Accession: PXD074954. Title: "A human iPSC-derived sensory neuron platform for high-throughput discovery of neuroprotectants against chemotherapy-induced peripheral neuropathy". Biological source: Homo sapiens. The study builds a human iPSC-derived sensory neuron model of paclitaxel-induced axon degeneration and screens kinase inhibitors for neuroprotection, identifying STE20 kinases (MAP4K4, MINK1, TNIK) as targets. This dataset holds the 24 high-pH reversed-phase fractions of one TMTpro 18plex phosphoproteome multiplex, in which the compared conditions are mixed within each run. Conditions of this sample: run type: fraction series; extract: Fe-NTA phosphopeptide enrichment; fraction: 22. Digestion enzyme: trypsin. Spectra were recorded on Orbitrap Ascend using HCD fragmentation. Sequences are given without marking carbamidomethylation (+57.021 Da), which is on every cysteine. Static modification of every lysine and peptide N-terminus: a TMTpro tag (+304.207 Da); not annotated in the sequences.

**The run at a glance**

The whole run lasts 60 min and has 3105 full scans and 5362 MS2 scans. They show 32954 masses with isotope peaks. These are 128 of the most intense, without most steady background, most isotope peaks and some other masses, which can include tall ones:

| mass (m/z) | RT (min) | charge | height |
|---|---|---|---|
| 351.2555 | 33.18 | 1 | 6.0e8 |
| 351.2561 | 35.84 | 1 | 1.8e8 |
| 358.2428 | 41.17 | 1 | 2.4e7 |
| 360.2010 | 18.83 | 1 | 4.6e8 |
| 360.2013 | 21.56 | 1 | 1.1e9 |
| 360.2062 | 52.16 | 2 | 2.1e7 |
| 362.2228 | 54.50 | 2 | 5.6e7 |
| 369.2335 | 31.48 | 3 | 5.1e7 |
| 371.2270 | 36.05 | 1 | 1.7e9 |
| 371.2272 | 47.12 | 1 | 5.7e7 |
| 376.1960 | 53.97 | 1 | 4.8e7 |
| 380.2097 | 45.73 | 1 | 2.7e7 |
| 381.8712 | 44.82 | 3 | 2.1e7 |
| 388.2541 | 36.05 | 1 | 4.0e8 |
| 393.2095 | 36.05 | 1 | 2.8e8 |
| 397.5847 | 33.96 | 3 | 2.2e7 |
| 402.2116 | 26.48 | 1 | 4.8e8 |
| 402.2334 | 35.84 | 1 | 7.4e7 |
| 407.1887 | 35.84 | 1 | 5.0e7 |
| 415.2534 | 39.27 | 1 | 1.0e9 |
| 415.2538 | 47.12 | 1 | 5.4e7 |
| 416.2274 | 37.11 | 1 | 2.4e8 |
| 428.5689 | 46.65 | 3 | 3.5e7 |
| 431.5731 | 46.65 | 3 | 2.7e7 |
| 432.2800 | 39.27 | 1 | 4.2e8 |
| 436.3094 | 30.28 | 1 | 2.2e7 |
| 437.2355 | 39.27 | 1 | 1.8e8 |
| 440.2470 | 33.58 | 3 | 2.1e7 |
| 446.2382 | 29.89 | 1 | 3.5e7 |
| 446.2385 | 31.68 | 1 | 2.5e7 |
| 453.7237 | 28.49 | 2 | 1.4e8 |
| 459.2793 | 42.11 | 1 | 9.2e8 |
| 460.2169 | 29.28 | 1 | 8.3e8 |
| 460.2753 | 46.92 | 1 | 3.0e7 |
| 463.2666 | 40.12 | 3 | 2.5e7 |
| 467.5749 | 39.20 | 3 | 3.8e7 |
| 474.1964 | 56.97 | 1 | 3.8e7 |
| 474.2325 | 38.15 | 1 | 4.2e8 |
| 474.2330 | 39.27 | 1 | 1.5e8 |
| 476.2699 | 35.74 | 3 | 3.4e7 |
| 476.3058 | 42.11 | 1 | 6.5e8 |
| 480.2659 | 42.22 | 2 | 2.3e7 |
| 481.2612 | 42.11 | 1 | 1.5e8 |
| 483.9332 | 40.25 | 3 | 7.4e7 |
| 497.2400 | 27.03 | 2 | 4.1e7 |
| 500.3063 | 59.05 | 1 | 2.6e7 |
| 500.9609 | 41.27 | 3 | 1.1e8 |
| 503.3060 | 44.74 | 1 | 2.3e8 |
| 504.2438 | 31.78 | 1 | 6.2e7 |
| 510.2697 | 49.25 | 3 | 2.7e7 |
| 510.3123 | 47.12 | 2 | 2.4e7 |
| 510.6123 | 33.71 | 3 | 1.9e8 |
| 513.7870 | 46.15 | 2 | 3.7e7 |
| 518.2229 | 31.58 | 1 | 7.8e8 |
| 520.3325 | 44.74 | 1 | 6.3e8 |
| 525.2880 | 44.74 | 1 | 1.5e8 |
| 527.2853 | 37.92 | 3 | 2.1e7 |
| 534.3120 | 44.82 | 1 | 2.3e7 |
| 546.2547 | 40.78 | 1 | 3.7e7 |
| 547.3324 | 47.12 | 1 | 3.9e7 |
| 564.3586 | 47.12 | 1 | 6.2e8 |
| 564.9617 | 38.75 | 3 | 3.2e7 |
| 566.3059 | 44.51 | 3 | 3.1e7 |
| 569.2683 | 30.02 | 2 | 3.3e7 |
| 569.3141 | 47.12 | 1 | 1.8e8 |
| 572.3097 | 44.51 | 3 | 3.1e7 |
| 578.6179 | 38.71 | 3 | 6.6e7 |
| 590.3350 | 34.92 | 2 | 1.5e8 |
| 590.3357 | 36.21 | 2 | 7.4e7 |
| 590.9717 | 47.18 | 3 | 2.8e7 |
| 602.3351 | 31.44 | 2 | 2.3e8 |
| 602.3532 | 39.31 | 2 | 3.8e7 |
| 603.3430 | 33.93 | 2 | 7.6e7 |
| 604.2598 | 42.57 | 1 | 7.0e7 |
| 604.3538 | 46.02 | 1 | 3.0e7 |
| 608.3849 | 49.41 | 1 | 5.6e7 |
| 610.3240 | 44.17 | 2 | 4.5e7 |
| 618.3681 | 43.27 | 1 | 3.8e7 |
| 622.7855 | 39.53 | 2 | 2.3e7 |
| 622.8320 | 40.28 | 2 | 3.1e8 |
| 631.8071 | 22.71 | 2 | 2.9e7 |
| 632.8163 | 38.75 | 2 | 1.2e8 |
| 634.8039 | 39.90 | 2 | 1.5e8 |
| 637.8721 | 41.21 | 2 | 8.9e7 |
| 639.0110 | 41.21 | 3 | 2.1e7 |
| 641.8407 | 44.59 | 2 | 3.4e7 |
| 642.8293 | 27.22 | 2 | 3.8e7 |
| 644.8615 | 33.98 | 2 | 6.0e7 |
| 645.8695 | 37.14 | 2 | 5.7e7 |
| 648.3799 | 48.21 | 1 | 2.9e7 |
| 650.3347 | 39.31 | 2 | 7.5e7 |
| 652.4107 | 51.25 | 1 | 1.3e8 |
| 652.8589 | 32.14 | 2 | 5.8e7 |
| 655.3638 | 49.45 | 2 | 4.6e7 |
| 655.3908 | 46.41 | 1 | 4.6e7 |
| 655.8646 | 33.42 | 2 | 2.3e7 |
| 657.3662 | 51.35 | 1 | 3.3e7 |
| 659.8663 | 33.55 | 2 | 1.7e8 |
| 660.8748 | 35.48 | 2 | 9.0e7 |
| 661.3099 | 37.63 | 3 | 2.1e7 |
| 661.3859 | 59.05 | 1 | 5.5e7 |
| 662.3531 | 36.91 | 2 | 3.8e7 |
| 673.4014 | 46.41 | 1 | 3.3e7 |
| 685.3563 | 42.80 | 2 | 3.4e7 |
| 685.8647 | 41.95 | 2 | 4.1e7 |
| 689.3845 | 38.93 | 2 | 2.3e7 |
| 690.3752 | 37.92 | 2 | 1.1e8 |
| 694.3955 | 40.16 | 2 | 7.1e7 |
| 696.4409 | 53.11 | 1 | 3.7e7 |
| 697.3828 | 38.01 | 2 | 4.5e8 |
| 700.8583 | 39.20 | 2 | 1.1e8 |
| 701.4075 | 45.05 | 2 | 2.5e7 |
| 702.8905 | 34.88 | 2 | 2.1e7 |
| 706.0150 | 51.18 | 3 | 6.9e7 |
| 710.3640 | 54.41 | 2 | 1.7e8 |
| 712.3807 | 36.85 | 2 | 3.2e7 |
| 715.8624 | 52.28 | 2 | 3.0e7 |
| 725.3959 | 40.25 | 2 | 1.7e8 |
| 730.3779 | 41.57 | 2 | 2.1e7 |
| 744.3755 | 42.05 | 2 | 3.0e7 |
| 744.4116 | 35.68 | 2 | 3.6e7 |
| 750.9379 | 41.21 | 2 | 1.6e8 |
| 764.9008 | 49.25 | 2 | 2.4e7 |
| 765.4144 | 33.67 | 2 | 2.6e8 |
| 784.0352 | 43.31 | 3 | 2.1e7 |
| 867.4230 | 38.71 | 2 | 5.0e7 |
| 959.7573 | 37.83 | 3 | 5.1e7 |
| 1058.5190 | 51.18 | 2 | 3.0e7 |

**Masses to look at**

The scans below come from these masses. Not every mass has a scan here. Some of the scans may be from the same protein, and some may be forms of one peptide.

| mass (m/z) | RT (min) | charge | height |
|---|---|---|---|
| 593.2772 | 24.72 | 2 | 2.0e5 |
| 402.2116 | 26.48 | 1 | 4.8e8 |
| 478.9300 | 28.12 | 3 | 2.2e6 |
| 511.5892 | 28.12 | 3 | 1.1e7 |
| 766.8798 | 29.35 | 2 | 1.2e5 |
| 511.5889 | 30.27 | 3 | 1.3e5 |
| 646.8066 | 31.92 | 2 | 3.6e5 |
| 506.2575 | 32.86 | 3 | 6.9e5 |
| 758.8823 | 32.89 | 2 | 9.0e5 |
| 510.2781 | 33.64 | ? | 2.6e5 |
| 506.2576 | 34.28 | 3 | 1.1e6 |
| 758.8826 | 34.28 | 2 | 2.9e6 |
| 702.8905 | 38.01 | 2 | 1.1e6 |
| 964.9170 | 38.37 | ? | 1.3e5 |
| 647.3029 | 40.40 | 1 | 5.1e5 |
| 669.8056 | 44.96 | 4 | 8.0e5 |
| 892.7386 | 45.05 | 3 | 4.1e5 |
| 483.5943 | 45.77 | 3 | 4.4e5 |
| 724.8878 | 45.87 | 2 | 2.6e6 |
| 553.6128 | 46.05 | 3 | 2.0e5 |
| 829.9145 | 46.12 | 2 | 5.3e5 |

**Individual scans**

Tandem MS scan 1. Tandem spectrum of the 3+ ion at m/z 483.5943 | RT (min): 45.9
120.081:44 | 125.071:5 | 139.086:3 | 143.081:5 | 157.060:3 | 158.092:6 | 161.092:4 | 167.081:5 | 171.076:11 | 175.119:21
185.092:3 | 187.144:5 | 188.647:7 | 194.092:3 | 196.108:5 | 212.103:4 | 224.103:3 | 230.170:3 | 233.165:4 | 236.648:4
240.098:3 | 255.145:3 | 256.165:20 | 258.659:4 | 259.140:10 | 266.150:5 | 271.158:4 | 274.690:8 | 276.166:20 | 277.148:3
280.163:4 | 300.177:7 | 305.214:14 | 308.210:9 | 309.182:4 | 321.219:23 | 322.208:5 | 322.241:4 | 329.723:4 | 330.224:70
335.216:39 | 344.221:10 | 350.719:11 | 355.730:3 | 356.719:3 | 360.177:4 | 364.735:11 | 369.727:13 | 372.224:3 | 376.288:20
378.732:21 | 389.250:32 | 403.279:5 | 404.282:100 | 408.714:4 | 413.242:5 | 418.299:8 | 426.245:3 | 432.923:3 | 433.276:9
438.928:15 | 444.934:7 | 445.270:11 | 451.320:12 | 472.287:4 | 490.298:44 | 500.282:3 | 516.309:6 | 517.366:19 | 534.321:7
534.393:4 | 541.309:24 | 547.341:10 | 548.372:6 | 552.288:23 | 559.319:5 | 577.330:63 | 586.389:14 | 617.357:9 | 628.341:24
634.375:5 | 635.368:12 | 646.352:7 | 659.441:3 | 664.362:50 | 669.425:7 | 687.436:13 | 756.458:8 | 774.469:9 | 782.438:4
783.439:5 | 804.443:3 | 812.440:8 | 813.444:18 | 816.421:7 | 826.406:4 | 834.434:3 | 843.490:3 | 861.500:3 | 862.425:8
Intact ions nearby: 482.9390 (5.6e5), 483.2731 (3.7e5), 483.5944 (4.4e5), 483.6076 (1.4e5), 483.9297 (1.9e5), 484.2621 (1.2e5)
Sequence: VLS[Phospho]TSSTLTR [85%]; alternatively VLST[Phospho]SSTLTR [10%]
Protein: Integrin beta-4 (ITGB4, P16144)
Labelled peaks, taking the likeliest candidate:
158.092 y1-NH3
175.119 y1
236.648 y4-H2O++
259.140 y2-NH3
276.166 y2
280.163 y5-H2O++
305.214 intact tag
372.224 y3-NH3
376.288 a1
389.250 y3
404.282 b1
472.287 y4-H2O
490.298 y4
517.366 b2
559.319 y5-H2O
577.330 y5
586.389 b3-H3PO4
646.352 y6-H2O
664.362 y6
687.436 b4-H3PO4
774.469 b5-H3PO4
834.434 y8-H3PO4
861.500 b6-H3PO4

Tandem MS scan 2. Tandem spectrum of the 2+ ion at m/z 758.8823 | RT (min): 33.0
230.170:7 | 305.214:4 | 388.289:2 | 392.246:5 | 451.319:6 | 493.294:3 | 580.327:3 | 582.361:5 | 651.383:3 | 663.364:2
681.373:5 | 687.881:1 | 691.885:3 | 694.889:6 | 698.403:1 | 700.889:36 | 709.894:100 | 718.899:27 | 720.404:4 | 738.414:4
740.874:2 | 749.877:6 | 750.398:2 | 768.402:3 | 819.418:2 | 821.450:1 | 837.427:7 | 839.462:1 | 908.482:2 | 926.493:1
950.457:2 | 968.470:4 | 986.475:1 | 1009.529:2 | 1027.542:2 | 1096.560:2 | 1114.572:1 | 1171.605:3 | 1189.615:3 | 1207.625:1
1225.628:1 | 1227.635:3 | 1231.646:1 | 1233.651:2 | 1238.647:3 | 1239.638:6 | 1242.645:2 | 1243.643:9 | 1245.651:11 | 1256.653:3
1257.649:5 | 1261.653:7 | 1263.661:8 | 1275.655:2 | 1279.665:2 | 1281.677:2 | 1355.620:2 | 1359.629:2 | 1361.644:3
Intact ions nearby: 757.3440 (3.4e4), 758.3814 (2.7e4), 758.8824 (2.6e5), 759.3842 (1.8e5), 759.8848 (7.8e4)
Sequence: STSTSS[Phospho]MK [95%]
Protein: Microtubule-associated protein 4 (MAP4, P27816)
Labelled peaks:
305.214 intact tag
392.246 b1
451.319 y1
493.294 b2
580.327 b3
582.361 y2
651.383 y3-H3PO4
663.364 b4-H2O
681.373 b4
709.894 precursor-H3PO4++
738.414 y4-H3PO4
749.877 precursor-H2O++
750.398 b5-H2O
768.402 b5
837.427 b6-H3PO4
839.462 y5-H3PO4
926.493 y6-H3PO4
968.470 b7-H3PO4
1027.542 y7-H3PO4

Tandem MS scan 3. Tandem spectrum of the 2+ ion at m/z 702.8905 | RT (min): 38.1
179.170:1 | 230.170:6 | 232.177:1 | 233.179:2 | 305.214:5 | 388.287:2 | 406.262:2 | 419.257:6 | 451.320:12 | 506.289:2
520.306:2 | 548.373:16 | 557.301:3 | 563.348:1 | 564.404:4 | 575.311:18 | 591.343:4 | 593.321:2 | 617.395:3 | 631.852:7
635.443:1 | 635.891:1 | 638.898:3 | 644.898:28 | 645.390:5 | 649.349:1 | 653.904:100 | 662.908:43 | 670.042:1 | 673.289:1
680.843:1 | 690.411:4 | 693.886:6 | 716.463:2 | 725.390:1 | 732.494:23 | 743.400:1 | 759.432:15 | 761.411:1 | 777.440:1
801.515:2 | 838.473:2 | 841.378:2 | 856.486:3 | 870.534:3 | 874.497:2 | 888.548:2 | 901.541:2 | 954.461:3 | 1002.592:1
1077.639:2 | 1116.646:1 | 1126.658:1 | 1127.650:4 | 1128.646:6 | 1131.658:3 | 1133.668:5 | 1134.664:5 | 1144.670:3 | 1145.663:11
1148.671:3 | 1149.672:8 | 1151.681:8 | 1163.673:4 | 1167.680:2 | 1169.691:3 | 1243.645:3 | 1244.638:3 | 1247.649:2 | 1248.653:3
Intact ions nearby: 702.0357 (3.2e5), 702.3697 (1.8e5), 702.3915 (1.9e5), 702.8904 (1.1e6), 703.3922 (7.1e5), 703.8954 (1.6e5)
Sequence: NSS[Phospho]PALK [99%]
Protein: TBC1 domain family member 12 (TBC1D12, O60347)
Labelled peaks:
305.214 intact tag
419.257 b1
451.320 y1
506.289 b2
564.404 y2
575.311 b3-H3PO4
635.443 y3
653.904 precursor-H3PO4++
673.289 b3
693.886 precursor-H2O++
732.494 y4
743.400 b5-H3PO4
801.515 y5-H3PO4
841.378 b5
856.486 b6-H3PO4
888.548 y6-H3PO4
954.461 b6

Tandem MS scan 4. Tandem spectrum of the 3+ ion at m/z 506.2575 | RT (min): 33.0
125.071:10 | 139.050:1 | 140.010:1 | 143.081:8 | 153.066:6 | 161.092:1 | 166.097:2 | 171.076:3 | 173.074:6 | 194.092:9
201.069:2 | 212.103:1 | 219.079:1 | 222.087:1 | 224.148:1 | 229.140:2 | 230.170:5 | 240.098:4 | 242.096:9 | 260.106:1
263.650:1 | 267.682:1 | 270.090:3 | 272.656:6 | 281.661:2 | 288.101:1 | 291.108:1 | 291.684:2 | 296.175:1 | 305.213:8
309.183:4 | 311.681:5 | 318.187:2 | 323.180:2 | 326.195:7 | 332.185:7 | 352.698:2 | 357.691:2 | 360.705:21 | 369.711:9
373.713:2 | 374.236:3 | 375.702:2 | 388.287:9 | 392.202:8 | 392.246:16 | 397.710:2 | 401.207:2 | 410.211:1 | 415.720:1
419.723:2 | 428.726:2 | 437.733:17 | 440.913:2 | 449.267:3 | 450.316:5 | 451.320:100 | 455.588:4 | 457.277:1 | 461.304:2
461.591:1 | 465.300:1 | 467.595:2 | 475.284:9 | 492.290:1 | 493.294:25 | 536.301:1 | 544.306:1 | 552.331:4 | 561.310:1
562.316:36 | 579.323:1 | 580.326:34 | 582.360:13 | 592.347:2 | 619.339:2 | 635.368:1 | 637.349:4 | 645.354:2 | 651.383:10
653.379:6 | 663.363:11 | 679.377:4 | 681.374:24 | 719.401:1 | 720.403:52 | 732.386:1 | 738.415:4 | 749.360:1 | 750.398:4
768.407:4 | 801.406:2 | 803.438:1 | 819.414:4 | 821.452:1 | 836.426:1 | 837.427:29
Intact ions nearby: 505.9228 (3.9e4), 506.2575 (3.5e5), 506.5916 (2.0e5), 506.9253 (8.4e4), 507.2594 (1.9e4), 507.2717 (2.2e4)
The same neutral mass as scan 2, at another charge and at about the same time. Shared peaks include that scan's b1, b2, b3, b4, b5, y1 and y2.
Sequence: STSTSS[Phospho]MK [99%]
Protein: Microtubule-associated protein 4 (MAP4, P27816)
Labelled peaks:
291.684 y2++
305.213 intact tag
326.195 y3-H3PO4++
369.711 y4-H3PO4++
392.246 b1
451.320 y1
465.300 a2
475.284 b2-H2O
493.294 b2
552.331 a3
562.316 b3-H2O
580.326 b3
582.360 y2
651.383 y3-H3PO4
653.379 a4
663.363 b4-H2O
681.374 b4
738.415 y4-H3PO4
749.360 y3
750.398 b5-H2O
768.407 b5
837.427 b6-H3PO4

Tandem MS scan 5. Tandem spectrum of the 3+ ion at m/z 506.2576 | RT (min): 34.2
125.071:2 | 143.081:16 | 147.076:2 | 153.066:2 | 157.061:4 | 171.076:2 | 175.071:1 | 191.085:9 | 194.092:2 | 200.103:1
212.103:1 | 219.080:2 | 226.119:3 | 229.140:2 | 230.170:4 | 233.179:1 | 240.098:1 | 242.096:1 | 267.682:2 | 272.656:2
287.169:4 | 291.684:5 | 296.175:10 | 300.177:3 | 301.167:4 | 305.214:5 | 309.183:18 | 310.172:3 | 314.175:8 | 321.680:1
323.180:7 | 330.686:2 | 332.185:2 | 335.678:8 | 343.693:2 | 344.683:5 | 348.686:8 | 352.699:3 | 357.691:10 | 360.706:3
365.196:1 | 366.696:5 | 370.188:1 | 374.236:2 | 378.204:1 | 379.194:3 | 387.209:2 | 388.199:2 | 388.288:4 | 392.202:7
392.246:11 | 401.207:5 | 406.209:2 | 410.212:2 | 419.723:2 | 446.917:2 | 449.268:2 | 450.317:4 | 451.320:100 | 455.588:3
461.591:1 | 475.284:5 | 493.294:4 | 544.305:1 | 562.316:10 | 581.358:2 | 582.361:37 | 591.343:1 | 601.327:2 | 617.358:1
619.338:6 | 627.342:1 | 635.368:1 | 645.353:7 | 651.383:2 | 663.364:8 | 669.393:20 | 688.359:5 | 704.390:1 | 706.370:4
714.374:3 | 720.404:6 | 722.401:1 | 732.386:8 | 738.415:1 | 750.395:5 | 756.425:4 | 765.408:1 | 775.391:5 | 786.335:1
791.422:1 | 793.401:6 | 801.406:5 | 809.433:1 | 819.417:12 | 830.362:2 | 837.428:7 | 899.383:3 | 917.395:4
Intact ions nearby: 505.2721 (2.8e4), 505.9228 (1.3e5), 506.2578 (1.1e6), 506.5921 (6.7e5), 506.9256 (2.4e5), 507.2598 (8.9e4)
The same precursor as scan 4. A modification may sit on another residue here, which would move the fragments between the two sites. The peaks in common include that scan's b1, b2, y1, y2 and y2++.
Sequence: STS[Phospho]TSSMK [85%]; alternatively STST[Phospho]SSMK [10%]; alternatively ST[Phospho]STSSMK [5%]
Protein: Microtubule-associated protein 4 (MAP4, P27816)
Labelled peaks, taking the likeliest candidate:
147.076 int. SS-CO
157.061 int. SS-H2O
175.071 int. SS
191.085 int. SM-CO
219.080 int. SM
291.684 y2++
305.214 intact tag
392.246 b1
451.320 y1
475.284 b2-H2O
493.294 b2
562.316 b3-H3PO4
582.361 y2
651.383 y3-H2O
663.364 b4-H3PO4
669.393 y3
738.415 y4-H2O
750.395 b5-H3PO4
756.425 y4
830.362 b5-H2O
837.428 b6-H3PO4
917.395 b6-H2O

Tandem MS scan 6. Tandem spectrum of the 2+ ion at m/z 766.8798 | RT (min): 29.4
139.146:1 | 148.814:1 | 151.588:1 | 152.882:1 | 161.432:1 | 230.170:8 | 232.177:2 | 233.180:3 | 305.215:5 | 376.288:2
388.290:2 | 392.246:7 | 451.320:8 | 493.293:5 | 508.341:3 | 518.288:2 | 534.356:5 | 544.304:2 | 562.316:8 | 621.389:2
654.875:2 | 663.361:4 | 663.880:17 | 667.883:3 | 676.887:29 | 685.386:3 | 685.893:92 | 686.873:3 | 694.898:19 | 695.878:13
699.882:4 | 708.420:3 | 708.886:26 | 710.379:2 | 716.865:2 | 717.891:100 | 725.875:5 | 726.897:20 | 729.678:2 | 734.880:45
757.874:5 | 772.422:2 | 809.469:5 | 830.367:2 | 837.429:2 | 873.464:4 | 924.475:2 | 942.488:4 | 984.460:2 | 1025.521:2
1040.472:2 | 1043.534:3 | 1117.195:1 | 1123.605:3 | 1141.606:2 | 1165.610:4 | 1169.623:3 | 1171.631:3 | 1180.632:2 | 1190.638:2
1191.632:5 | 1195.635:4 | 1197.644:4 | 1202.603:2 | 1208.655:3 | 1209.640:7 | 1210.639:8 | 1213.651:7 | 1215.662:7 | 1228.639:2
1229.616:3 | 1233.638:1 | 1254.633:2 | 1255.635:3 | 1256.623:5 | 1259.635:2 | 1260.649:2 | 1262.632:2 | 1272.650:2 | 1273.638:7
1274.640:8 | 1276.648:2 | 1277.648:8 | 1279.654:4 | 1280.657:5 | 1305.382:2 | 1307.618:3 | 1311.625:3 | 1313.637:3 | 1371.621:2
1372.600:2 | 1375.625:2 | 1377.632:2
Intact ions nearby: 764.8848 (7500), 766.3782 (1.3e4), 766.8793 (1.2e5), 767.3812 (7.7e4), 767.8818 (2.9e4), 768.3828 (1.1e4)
Compared with scan 5, this peptide measures about 15.99 Da heavier. Recurring here: that scan's b1, b2 and y1. Moved by the same mass: that scan's y3 to 685.386, y4 to 772.422.
Sequence: STS[Phospho]TSSM[Oxidation]K [98%]
Protein: Microtubule-associated protein 4 (MAP4, P27816)
Labelled peaks:
305.215 intact tag
392.246 b1
451.320 y1
493.293 b2
534.356 y2-CH4SO
562.316 b3-H3PO4
621.389 y3-CH4SO
663.361 b4-H3PO4
685.386 y3
708.420 y4-CH4SO
717.891 precursor-H3PO4++
734.880 precursor-CH4SO++
757.874 precursor-H2O++
772.422 y4
809.469 y5-CH4SO
830.367 b5-H2O
837.429 b6-H3PO4
873.464 y5
942.488 y6-H3PO4
984.460 b7-H3PO4
1040.472 y6
1043.534 y7-H3PO4

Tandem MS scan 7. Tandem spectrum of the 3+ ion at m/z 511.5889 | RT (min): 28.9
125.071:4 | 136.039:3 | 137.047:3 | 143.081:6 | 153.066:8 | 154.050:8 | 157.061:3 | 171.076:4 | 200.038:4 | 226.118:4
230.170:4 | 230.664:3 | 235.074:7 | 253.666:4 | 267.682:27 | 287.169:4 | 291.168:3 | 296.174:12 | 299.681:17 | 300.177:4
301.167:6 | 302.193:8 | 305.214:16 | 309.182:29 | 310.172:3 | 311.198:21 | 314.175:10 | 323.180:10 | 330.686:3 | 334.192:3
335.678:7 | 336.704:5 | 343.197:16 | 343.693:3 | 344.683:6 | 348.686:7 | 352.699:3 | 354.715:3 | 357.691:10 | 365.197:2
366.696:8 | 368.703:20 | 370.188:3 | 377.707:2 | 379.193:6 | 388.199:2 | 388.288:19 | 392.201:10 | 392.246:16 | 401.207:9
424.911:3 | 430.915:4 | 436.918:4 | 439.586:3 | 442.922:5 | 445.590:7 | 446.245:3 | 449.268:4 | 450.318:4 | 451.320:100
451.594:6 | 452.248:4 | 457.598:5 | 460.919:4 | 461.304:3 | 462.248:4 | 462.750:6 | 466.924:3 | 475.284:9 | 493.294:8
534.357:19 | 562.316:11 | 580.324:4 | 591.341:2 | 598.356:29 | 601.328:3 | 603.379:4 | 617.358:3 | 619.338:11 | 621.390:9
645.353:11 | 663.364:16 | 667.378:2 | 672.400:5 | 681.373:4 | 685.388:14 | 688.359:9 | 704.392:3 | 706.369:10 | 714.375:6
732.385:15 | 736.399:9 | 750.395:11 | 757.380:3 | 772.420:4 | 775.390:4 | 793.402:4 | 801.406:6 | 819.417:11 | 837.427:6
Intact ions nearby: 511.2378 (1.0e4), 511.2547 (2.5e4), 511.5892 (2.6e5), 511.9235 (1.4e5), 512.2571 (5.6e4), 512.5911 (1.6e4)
Same neutral mass as scan 6, in a different charge state and at about the same time. A modification may sit on another residue here, which would move the fragments between the two sites. Recurring here: scan 6's b1, b2, y1 and y3.
Sequence: STSTS[Phospho]SM[Oxidation]K [55%]; alternatively STSTSS[Phospho]M[Oxidation]K [25%]; alternatively STST[Phospho]SSM[Oxidation]K [10%]; alternatively STS[Phospho]TSSM[Oxidation]K [5%]
Protein: Microtubule-associated protein 4 (MAP4, P27816)
Labelled peaks, taking the likeliest candidate:
267.682 y2-CH4SO++
291.168 y2-NH3++
299.681 y2++
305.214 intact tag
311.198 y3-CH4SO++
334.192 y3-H2O++
343.197 y3++
377.707 y4-H3PO4++
392.246 b1
451.320 y1
475.284 b2-H2O
493.294 b2
534.357 y2-CH4SO
562.316 b3-H2O
580.324 b3
598.356 y2
621.390 y3-CH4SO
663.364 b4-H2O
667.378 y3-H2O
681.373 b4
685.388 y3
750.395 b5-H3PO4
837.427 b6-H3PO4

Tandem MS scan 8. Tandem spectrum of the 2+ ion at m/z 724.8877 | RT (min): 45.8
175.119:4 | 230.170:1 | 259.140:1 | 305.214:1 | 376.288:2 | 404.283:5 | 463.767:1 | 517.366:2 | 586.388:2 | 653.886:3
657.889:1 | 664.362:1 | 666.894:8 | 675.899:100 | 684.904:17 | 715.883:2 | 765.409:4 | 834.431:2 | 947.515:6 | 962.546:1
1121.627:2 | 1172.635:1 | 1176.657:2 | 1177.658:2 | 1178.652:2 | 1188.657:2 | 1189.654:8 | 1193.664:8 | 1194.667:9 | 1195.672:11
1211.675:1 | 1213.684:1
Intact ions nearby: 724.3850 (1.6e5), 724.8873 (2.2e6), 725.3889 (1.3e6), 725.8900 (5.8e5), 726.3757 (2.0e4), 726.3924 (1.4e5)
The same neutral mass as scan 1, at another charge and at about the same time. Recurring here: that scan's b1, b2, y1 and y6.
Sequence: VLS[Phospho]TSSTLTR [98%]
Protein: Integrin beta-4 (ITGB4, P16144)
Labelled peaks:
175.119 y1
259.140 y2-NH3
305.214 intact tag
376.288 a1
404.283 b1
517.366 b2
586.388 b3-H3PO4
664.362 y6
675.899 precursor-H3PO4++
715.883 precursor-H2O++
765.409 y7
834.431 y8-H3PO4
947.515 y9-H3PO4
962.546 b7-H3PO4

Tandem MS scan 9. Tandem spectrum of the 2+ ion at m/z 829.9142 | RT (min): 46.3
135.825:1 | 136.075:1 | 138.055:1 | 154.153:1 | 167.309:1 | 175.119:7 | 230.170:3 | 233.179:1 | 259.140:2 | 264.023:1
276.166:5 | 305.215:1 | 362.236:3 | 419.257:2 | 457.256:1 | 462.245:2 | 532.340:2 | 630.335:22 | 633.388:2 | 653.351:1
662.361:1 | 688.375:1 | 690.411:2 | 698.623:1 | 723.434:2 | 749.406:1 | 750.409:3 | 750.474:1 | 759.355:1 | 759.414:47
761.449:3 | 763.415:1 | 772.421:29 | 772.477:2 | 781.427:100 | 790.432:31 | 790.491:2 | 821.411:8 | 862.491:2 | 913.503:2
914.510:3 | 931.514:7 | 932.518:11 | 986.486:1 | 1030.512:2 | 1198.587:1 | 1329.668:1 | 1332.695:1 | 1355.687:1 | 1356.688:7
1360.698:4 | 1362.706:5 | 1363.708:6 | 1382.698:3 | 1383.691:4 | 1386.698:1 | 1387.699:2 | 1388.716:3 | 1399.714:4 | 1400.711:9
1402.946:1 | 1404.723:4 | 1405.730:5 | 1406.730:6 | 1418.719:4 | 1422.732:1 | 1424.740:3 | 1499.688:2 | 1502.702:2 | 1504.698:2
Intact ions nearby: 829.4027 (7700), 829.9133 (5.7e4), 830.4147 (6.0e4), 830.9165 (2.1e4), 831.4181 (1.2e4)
Sequence: GGLTGATS[Phospho]PAWTR [99%]
Protein: Isoform 2 of Voltage-dependent calcium channel beta subunit-associated regulatory protein (CBARP, Q8N350-4)
Labelled peaks:
175.119 y1
259.140 y2-NH3
276.166 y2
305.215 intact tag
362.236 b1
419.257 b2
462.245 y3
532.340 b3
630.335 y5
633.388 b4
690.411 b5
761.449 b6
862.491 b7
931.514 b8-H3PO4

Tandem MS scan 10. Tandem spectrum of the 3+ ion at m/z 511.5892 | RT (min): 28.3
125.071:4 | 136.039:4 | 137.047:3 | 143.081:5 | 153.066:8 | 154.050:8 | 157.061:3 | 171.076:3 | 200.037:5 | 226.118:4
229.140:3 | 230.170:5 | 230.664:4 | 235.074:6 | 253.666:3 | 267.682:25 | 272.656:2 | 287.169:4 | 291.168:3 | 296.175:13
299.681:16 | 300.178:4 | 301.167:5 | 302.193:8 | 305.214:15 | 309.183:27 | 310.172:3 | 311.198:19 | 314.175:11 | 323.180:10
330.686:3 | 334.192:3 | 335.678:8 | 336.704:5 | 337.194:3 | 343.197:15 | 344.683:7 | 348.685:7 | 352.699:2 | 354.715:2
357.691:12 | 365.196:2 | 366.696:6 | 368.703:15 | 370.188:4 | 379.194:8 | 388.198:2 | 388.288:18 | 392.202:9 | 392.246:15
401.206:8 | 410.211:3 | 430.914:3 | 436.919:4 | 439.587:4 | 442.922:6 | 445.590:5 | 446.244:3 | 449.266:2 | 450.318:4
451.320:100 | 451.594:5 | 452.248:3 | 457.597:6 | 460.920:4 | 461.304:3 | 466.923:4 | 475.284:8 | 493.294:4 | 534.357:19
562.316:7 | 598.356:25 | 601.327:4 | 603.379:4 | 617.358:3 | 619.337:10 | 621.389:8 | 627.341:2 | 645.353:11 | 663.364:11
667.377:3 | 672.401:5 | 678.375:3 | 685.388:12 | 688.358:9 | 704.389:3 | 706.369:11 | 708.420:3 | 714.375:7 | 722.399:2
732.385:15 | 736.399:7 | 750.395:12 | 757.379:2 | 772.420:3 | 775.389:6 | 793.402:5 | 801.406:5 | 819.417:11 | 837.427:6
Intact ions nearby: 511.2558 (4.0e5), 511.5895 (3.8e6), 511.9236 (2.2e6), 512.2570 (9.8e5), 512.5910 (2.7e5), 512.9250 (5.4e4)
Same neutral mass as scan 6, in a different charge state. Shared peaks include that scan's b1, b2, y1, y3 and y4.
Sequence: STS[Phospho]TSSM[Oxidation]K [75%]; alternatively STST[Phospho]SSM[Oxidation]K [15%]
Protein: Microtubule-associated protein 4 (MAP4, P27816)
Labelled peaks, taking the likeliest candidate:
267.682 y2-CH4SO++
291.168 y2-NH3++
299.681 y2++
305.214 intact tag
311.198 y3-CH4SO++
334.192 y3-H2O++
343.197 y3++
392.246 b1
451.320 y1
475.284 b2-H2O
493.294 b2
534.357 y2-CH4SO
562.316 b3-H3PO4
598.356 y2
621.389 y3-CH4SO
663.364 b4-H3PO4
667.377 y3-H2O
685.388 y3
708.420 y4-CH4SO
750.395 b5-H3PO4
772.420 y4
837.427 b6-H3PO4

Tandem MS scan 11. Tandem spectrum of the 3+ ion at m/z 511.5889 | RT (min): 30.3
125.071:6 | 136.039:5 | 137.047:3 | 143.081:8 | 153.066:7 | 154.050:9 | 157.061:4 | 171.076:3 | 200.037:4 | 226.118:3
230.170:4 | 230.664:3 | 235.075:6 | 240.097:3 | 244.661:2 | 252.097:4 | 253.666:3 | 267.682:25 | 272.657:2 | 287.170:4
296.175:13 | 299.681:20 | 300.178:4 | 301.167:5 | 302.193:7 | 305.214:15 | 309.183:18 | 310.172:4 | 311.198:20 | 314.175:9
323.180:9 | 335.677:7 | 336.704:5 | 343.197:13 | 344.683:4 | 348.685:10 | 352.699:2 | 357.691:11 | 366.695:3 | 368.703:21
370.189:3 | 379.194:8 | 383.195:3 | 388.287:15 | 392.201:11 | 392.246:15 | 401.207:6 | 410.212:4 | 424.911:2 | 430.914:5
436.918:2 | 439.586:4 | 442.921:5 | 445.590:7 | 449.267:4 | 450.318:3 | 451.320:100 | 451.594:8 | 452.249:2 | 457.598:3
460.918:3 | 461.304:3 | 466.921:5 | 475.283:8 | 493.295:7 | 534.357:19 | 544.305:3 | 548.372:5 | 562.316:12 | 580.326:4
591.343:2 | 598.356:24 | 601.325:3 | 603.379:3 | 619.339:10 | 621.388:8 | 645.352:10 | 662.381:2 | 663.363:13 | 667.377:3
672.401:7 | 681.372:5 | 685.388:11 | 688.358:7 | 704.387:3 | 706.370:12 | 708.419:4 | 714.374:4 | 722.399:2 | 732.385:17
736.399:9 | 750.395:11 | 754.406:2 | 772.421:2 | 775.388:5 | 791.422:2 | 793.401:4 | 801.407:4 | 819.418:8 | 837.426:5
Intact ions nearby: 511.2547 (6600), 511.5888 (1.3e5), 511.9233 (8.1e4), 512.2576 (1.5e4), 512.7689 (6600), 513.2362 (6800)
Same neutral mass as scan 6, in a different charge state. A modification may sit on another residue here, which would move the fragments between the two sites. Recurring here: that scan's b1, b2, y1 and y3.
Sequence: STSTS[Phospho]SM[Oxidation]K [75%]; alternatively STST[Phospho]SSM[Oxidation]K [15%]; alternatively STSTSS[Phospho]M[Oxidation]K [5%]
Protein: Microtubule-associated protein 4 (MAP4, P27816)
Labelled peaks, taking the likeliest candidate:
267.682 y2-CH4SO++
299.681 y2++
305.214 intact tag
311.198 y3-CH4SO++
343.197 y3++
392.246 b1
451.320 y1
475.283 b2-H2O
493.295 b2
534.357 y2-CH4SO
562.316 b3-H2O
580.326 b3
598.356 y2
621.388 y3-CH4SO
663.363 b4-H2O
667.377 y3-H2O
681.372 b4
685.388 y3
750.395 b5-H3PO4
754.406 y4-H3PO4
837.426 b6-H3PO4

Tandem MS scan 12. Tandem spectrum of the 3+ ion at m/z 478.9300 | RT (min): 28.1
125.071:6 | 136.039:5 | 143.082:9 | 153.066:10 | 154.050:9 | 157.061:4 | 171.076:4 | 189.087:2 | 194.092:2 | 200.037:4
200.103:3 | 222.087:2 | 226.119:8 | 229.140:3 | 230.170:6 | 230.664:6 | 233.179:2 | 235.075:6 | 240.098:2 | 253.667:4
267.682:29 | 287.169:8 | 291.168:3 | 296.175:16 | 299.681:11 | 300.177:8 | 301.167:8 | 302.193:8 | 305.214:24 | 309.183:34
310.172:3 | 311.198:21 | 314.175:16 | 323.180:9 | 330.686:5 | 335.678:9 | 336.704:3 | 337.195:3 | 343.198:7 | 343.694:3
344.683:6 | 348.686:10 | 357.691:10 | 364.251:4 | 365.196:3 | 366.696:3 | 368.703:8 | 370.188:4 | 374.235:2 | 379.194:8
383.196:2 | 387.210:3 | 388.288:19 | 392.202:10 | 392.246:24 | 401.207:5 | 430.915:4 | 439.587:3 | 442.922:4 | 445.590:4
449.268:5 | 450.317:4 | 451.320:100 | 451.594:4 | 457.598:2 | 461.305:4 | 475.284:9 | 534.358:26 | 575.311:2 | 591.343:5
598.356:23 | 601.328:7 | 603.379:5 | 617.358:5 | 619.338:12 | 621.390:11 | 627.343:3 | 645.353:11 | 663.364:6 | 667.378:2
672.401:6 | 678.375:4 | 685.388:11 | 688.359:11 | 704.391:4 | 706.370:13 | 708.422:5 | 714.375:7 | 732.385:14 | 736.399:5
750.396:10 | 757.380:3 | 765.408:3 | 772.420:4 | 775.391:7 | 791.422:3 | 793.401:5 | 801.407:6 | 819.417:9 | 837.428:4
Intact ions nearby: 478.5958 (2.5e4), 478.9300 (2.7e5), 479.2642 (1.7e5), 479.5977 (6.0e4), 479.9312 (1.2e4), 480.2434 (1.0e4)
Sequence: STS[Dehydrated]TSSM[Oxidation]K [40%]; alternatively ST[Dehydrated]STSSM[Oxidation]K [25%]; alternatively STST[Dehydrated]SSM[Oxidation]K [20%]
Protein: Microtubule-associated protein 4 (MAP4, P27816)
Labelled peaks, taking the likeliest candidate:
267.682 y2-CH4SO++
291.168 y2-NH3++
299.681 y2++
305.214 intact tag
311.198 y3-CH4SO++
343.198 y3++
364.251 a1
392.246 b1
451.320 y1
457.598 precursor-CH4SO+++
475.284 b2-H2O
534.358 y2-CH4SO
598.356 y2
621.390 y3-CH4SO
645.353 b4-H2O
663.364 b4
667.378 y3-H2O
685.388 y3
708.422 y4-CH4SO
732.385 b5-H2O
750.396 b5
772.420 y4
819.417 b6-H2O
837.428 b6

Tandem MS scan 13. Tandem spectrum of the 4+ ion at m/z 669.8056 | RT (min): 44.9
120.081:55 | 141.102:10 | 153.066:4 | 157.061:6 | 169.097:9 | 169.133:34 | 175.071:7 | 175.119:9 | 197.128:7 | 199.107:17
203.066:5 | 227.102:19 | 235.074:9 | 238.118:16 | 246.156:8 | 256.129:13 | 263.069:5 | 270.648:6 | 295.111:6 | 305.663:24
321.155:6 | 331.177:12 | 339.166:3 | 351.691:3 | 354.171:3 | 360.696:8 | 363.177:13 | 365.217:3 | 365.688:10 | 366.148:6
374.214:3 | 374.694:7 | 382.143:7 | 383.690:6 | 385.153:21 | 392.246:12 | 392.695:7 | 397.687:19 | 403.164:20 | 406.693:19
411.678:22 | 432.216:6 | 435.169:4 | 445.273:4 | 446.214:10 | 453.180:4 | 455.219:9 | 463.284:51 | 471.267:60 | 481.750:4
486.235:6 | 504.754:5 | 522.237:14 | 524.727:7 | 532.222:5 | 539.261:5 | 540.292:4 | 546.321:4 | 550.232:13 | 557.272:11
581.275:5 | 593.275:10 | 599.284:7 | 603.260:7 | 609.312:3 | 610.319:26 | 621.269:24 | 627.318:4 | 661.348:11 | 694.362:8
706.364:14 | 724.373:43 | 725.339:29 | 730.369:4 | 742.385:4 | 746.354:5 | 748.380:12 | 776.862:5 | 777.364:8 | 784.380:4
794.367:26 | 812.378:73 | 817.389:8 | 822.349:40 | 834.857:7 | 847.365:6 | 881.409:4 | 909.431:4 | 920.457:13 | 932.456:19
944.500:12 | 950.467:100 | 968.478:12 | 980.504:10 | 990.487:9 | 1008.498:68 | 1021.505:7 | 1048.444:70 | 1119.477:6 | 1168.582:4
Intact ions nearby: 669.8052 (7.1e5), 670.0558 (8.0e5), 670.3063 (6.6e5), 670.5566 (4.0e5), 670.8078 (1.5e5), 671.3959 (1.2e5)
Sequence: SAM[Oxidation]DSPVPASM[Oxidation]FAPEPSS[Phospho]PGAAR [98%]
Protein: GTP-binding protein 1 (GTPBP1, O00178)
Labelled peaks:
120.081 imm F
141.102 int. PA-CO
169.097 int. PA
169.133 int. PV-CO
175.071 int. DS-CO
175.119 y1
197.128 int. PV
199.107 int. PE-CO
203.066 int. DS
227.102 int. PE
235.074 int. SM[Oxidation]
238.118 int. PAS-H2O
246.156 y2
256.129 int. PAS
263.069 int. M[Oxidation]D
270.648 y6-H3PO4++
295.111 int. M[Oxidation]F
365.217 int. PVPA
366.148 int. M[Oxidation]FA
374.214 y4
382.143 int. SM[Oxidation]F
392.246 b1
403.164 y8-NH3++
411.678 y8++
445.273 b2-H2O
453.180 int. ASM[Oxidation]F
463.284 b2
471.267 y5
524.727 y10++
540.292 y6-H3PO4
546.321 b3-CH4SO
550.232 int. PASM[Oxidation]F
599.284 int. PVPASM[Oxidation]
610.319 b3
621.269 int. PASM[Oxidation]FA
627.318 y7-H3PO4
661.348 b4-CH4SO
724.373 y8-H3PO4
725.339 b4
748.380 b5-CH4SO
784.380 a5
794.367 b5-H2O
812.378 b5
822.349 y8
834.857 y16++
909.431 b6
944.500 b7-CH4SO
950.467 y10-H3PO4
980.504 a7
990.487 b7-H2O
1008.498 b7
1021.505 y11-H3PO4
1048.444 y10
1119.477 y11
1168.582 y12-H3PO4

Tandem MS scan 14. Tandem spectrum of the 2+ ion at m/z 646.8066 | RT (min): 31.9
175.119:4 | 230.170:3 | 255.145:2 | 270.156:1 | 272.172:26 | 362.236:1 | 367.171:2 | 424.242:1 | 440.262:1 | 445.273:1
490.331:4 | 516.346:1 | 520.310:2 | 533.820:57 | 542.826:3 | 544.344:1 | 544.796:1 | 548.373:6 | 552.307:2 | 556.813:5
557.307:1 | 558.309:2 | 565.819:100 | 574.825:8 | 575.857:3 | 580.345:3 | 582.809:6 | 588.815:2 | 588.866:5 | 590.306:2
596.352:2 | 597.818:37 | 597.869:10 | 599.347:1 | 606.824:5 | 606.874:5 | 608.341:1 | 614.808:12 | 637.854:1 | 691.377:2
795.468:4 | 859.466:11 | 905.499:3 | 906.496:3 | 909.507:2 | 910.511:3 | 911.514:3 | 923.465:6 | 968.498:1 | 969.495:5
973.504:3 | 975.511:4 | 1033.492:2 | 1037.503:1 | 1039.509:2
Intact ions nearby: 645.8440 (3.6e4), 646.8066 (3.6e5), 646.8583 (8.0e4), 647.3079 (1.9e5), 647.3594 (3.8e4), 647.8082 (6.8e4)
Sequence: GM[Oxidation]VM[Oxidation]VS[Phospho]PR [98%]
Protein: GTP-binding protein 1 (GTPBP1, O00178)
Labelled peaks:
175.119 y1
255.145 y2-NH3
272.172 y2
362.236 b1
440.262 y4-H3PO4
445.273 b2-CH4SO
544.344 b3-CH4SO
580.345 a3
597.818 precursor-H3PO4++
608.341 b3
614.808 precursor-CH4SO++
691.377 b4-CH4SO
923.465 b6-H3PO4

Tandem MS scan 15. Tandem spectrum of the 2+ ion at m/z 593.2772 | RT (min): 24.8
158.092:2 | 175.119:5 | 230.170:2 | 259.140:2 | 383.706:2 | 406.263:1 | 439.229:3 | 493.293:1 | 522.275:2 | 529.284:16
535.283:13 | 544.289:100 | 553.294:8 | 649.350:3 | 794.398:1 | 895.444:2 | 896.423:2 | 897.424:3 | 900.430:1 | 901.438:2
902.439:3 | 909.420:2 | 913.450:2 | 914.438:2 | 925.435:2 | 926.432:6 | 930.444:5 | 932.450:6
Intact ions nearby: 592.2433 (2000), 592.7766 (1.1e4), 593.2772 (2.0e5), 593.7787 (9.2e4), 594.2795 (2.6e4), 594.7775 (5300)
Sequence: TSS[Phospho]SYTR [55%]; alternatively TSSS[Phospho]YTR [35%]
Protein: Protein phosphatase 1 regulatory subunit 12A (PPP1R12A, O14974)
Labelled peaks, taking the likeliest candidate:
158.092 y1-NH3
175.119 y1
259.140 y2-NH3
406.263 b1
439.229 y3
493.293 b2
544.289 precursor-H3PO4++
649.350 b4-H3PO4
913.450 b6-H3PO4

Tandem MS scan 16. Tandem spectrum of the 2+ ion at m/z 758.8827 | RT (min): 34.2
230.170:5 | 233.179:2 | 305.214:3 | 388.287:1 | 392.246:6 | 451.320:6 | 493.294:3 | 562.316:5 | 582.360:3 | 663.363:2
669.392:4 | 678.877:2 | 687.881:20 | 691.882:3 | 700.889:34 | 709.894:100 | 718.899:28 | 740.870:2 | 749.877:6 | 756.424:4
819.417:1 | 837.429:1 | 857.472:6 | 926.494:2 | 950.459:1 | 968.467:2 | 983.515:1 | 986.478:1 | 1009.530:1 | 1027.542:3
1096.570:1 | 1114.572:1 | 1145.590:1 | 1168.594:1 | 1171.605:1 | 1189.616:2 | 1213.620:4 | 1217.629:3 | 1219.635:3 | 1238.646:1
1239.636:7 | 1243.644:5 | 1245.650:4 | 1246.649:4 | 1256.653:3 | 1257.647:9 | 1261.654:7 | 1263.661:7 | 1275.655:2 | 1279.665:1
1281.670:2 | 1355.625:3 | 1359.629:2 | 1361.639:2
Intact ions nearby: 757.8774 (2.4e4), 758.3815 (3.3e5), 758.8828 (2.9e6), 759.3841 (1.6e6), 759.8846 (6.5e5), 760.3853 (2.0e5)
The same neutral mass as scan 5, at another charge and at about the same time. The peaks in common include that scan's b1, b2, y1, y2, y3 and y4.
Sequence: STS[Phospho]TSSMK [98%]
Protein: Microtubule-associated protein 4 (MAP4, P27816)
Labelled peaks:
305.214 intact tag
392.246 b1
451.320 y1
493.294 b2
562.316 b3-H3PO4
582.360 y2
663.363 b4-H3PO4
669.392 y3
709.894 precursor-H3PO4++
749.877 precursor-H2O++
756.424 y4
837.429 b6-H3PO4
857.472 y5
926.494 y6-H3PO4
968.467 b7-H3PO4
1027.542 y7-H3PO4

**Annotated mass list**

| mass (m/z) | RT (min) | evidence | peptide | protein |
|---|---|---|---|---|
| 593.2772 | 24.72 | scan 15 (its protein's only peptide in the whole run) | TSS[Phospho]SYTR (site uncertain) | PPP1R12A (rests on one peptide) |
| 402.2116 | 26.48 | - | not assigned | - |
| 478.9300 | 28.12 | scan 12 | STS[Dehydrated]TSSM[Oxidation]K (site uncertain) | MAP4 |
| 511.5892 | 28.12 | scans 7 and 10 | STS[Phospho]TSSM[Oxidation]K (site uncertain) | MAP4 |
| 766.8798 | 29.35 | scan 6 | STS[Phospho]TSSM[Oxidation]K | MAP4 |
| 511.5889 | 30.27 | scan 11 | STSTS[Phospho]SM[Oxidation]K (site uncertain) | MAP4 |
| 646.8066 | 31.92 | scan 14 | GM[Oxidation]VM[Oxidation]VS[Phospho]PR | GTPBP1 |
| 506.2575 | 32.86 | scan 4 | STSTSS[Phospho]MK | MAP4 |
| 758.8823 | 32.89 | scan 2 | STSTSS[Phospho]MK | MAP4 |
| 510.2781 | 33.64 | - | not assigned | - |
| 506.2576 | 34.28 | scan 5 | STS[Phospho]TSSMK (site uncertain) | MAP4 |
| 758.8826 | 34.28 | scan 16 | STS[Phospho]TSSMK | MAP4 |
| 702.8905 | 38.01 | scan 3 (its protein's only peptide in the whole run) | NSS[Phospho]PALK | TBC1D12 (rests on one peptide) |
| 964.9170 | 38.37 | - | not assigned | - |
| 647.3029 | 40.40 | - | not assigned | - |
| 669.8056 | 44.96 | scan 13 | SAM[Oxidation]DSPVPASM[Oxidation]FAPEPSS[Phospho]PGAAR | GTPBP1 |
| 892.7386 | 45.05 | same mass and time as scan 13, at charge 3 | SAM[Oxidation]DSPVPASM[Oxidation]FAPEPSS[Phospho]PGAAR | GTPBP1 |
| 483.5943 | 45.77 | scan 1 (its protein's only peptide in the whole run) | VLS[Phospho]TSSTLTR (site uncertain) | ITGB4 (rests on one peptide) |
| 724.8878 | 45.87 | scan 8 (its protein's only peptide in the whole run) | VLS[Phospho]TSSTLTR | ITGB4 (rests on one peptide) |
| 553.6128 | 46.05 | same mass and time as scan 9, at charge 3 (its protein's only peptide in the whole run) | GGLTGATS[Phospho]PAWTR | CBARP (rests on one peptide) |
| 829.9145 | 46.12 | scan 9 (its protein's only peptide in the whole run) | GGLTGATS[Phospho]PAWTR | CBARP (rests on one peptide) |

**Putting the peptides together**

- Scans 13 and 14: 2 peptides of GTP-binding protein 1 (GTPBP1, O00178). These scans cover residues 8-30 and 476-483 of its 669 residues.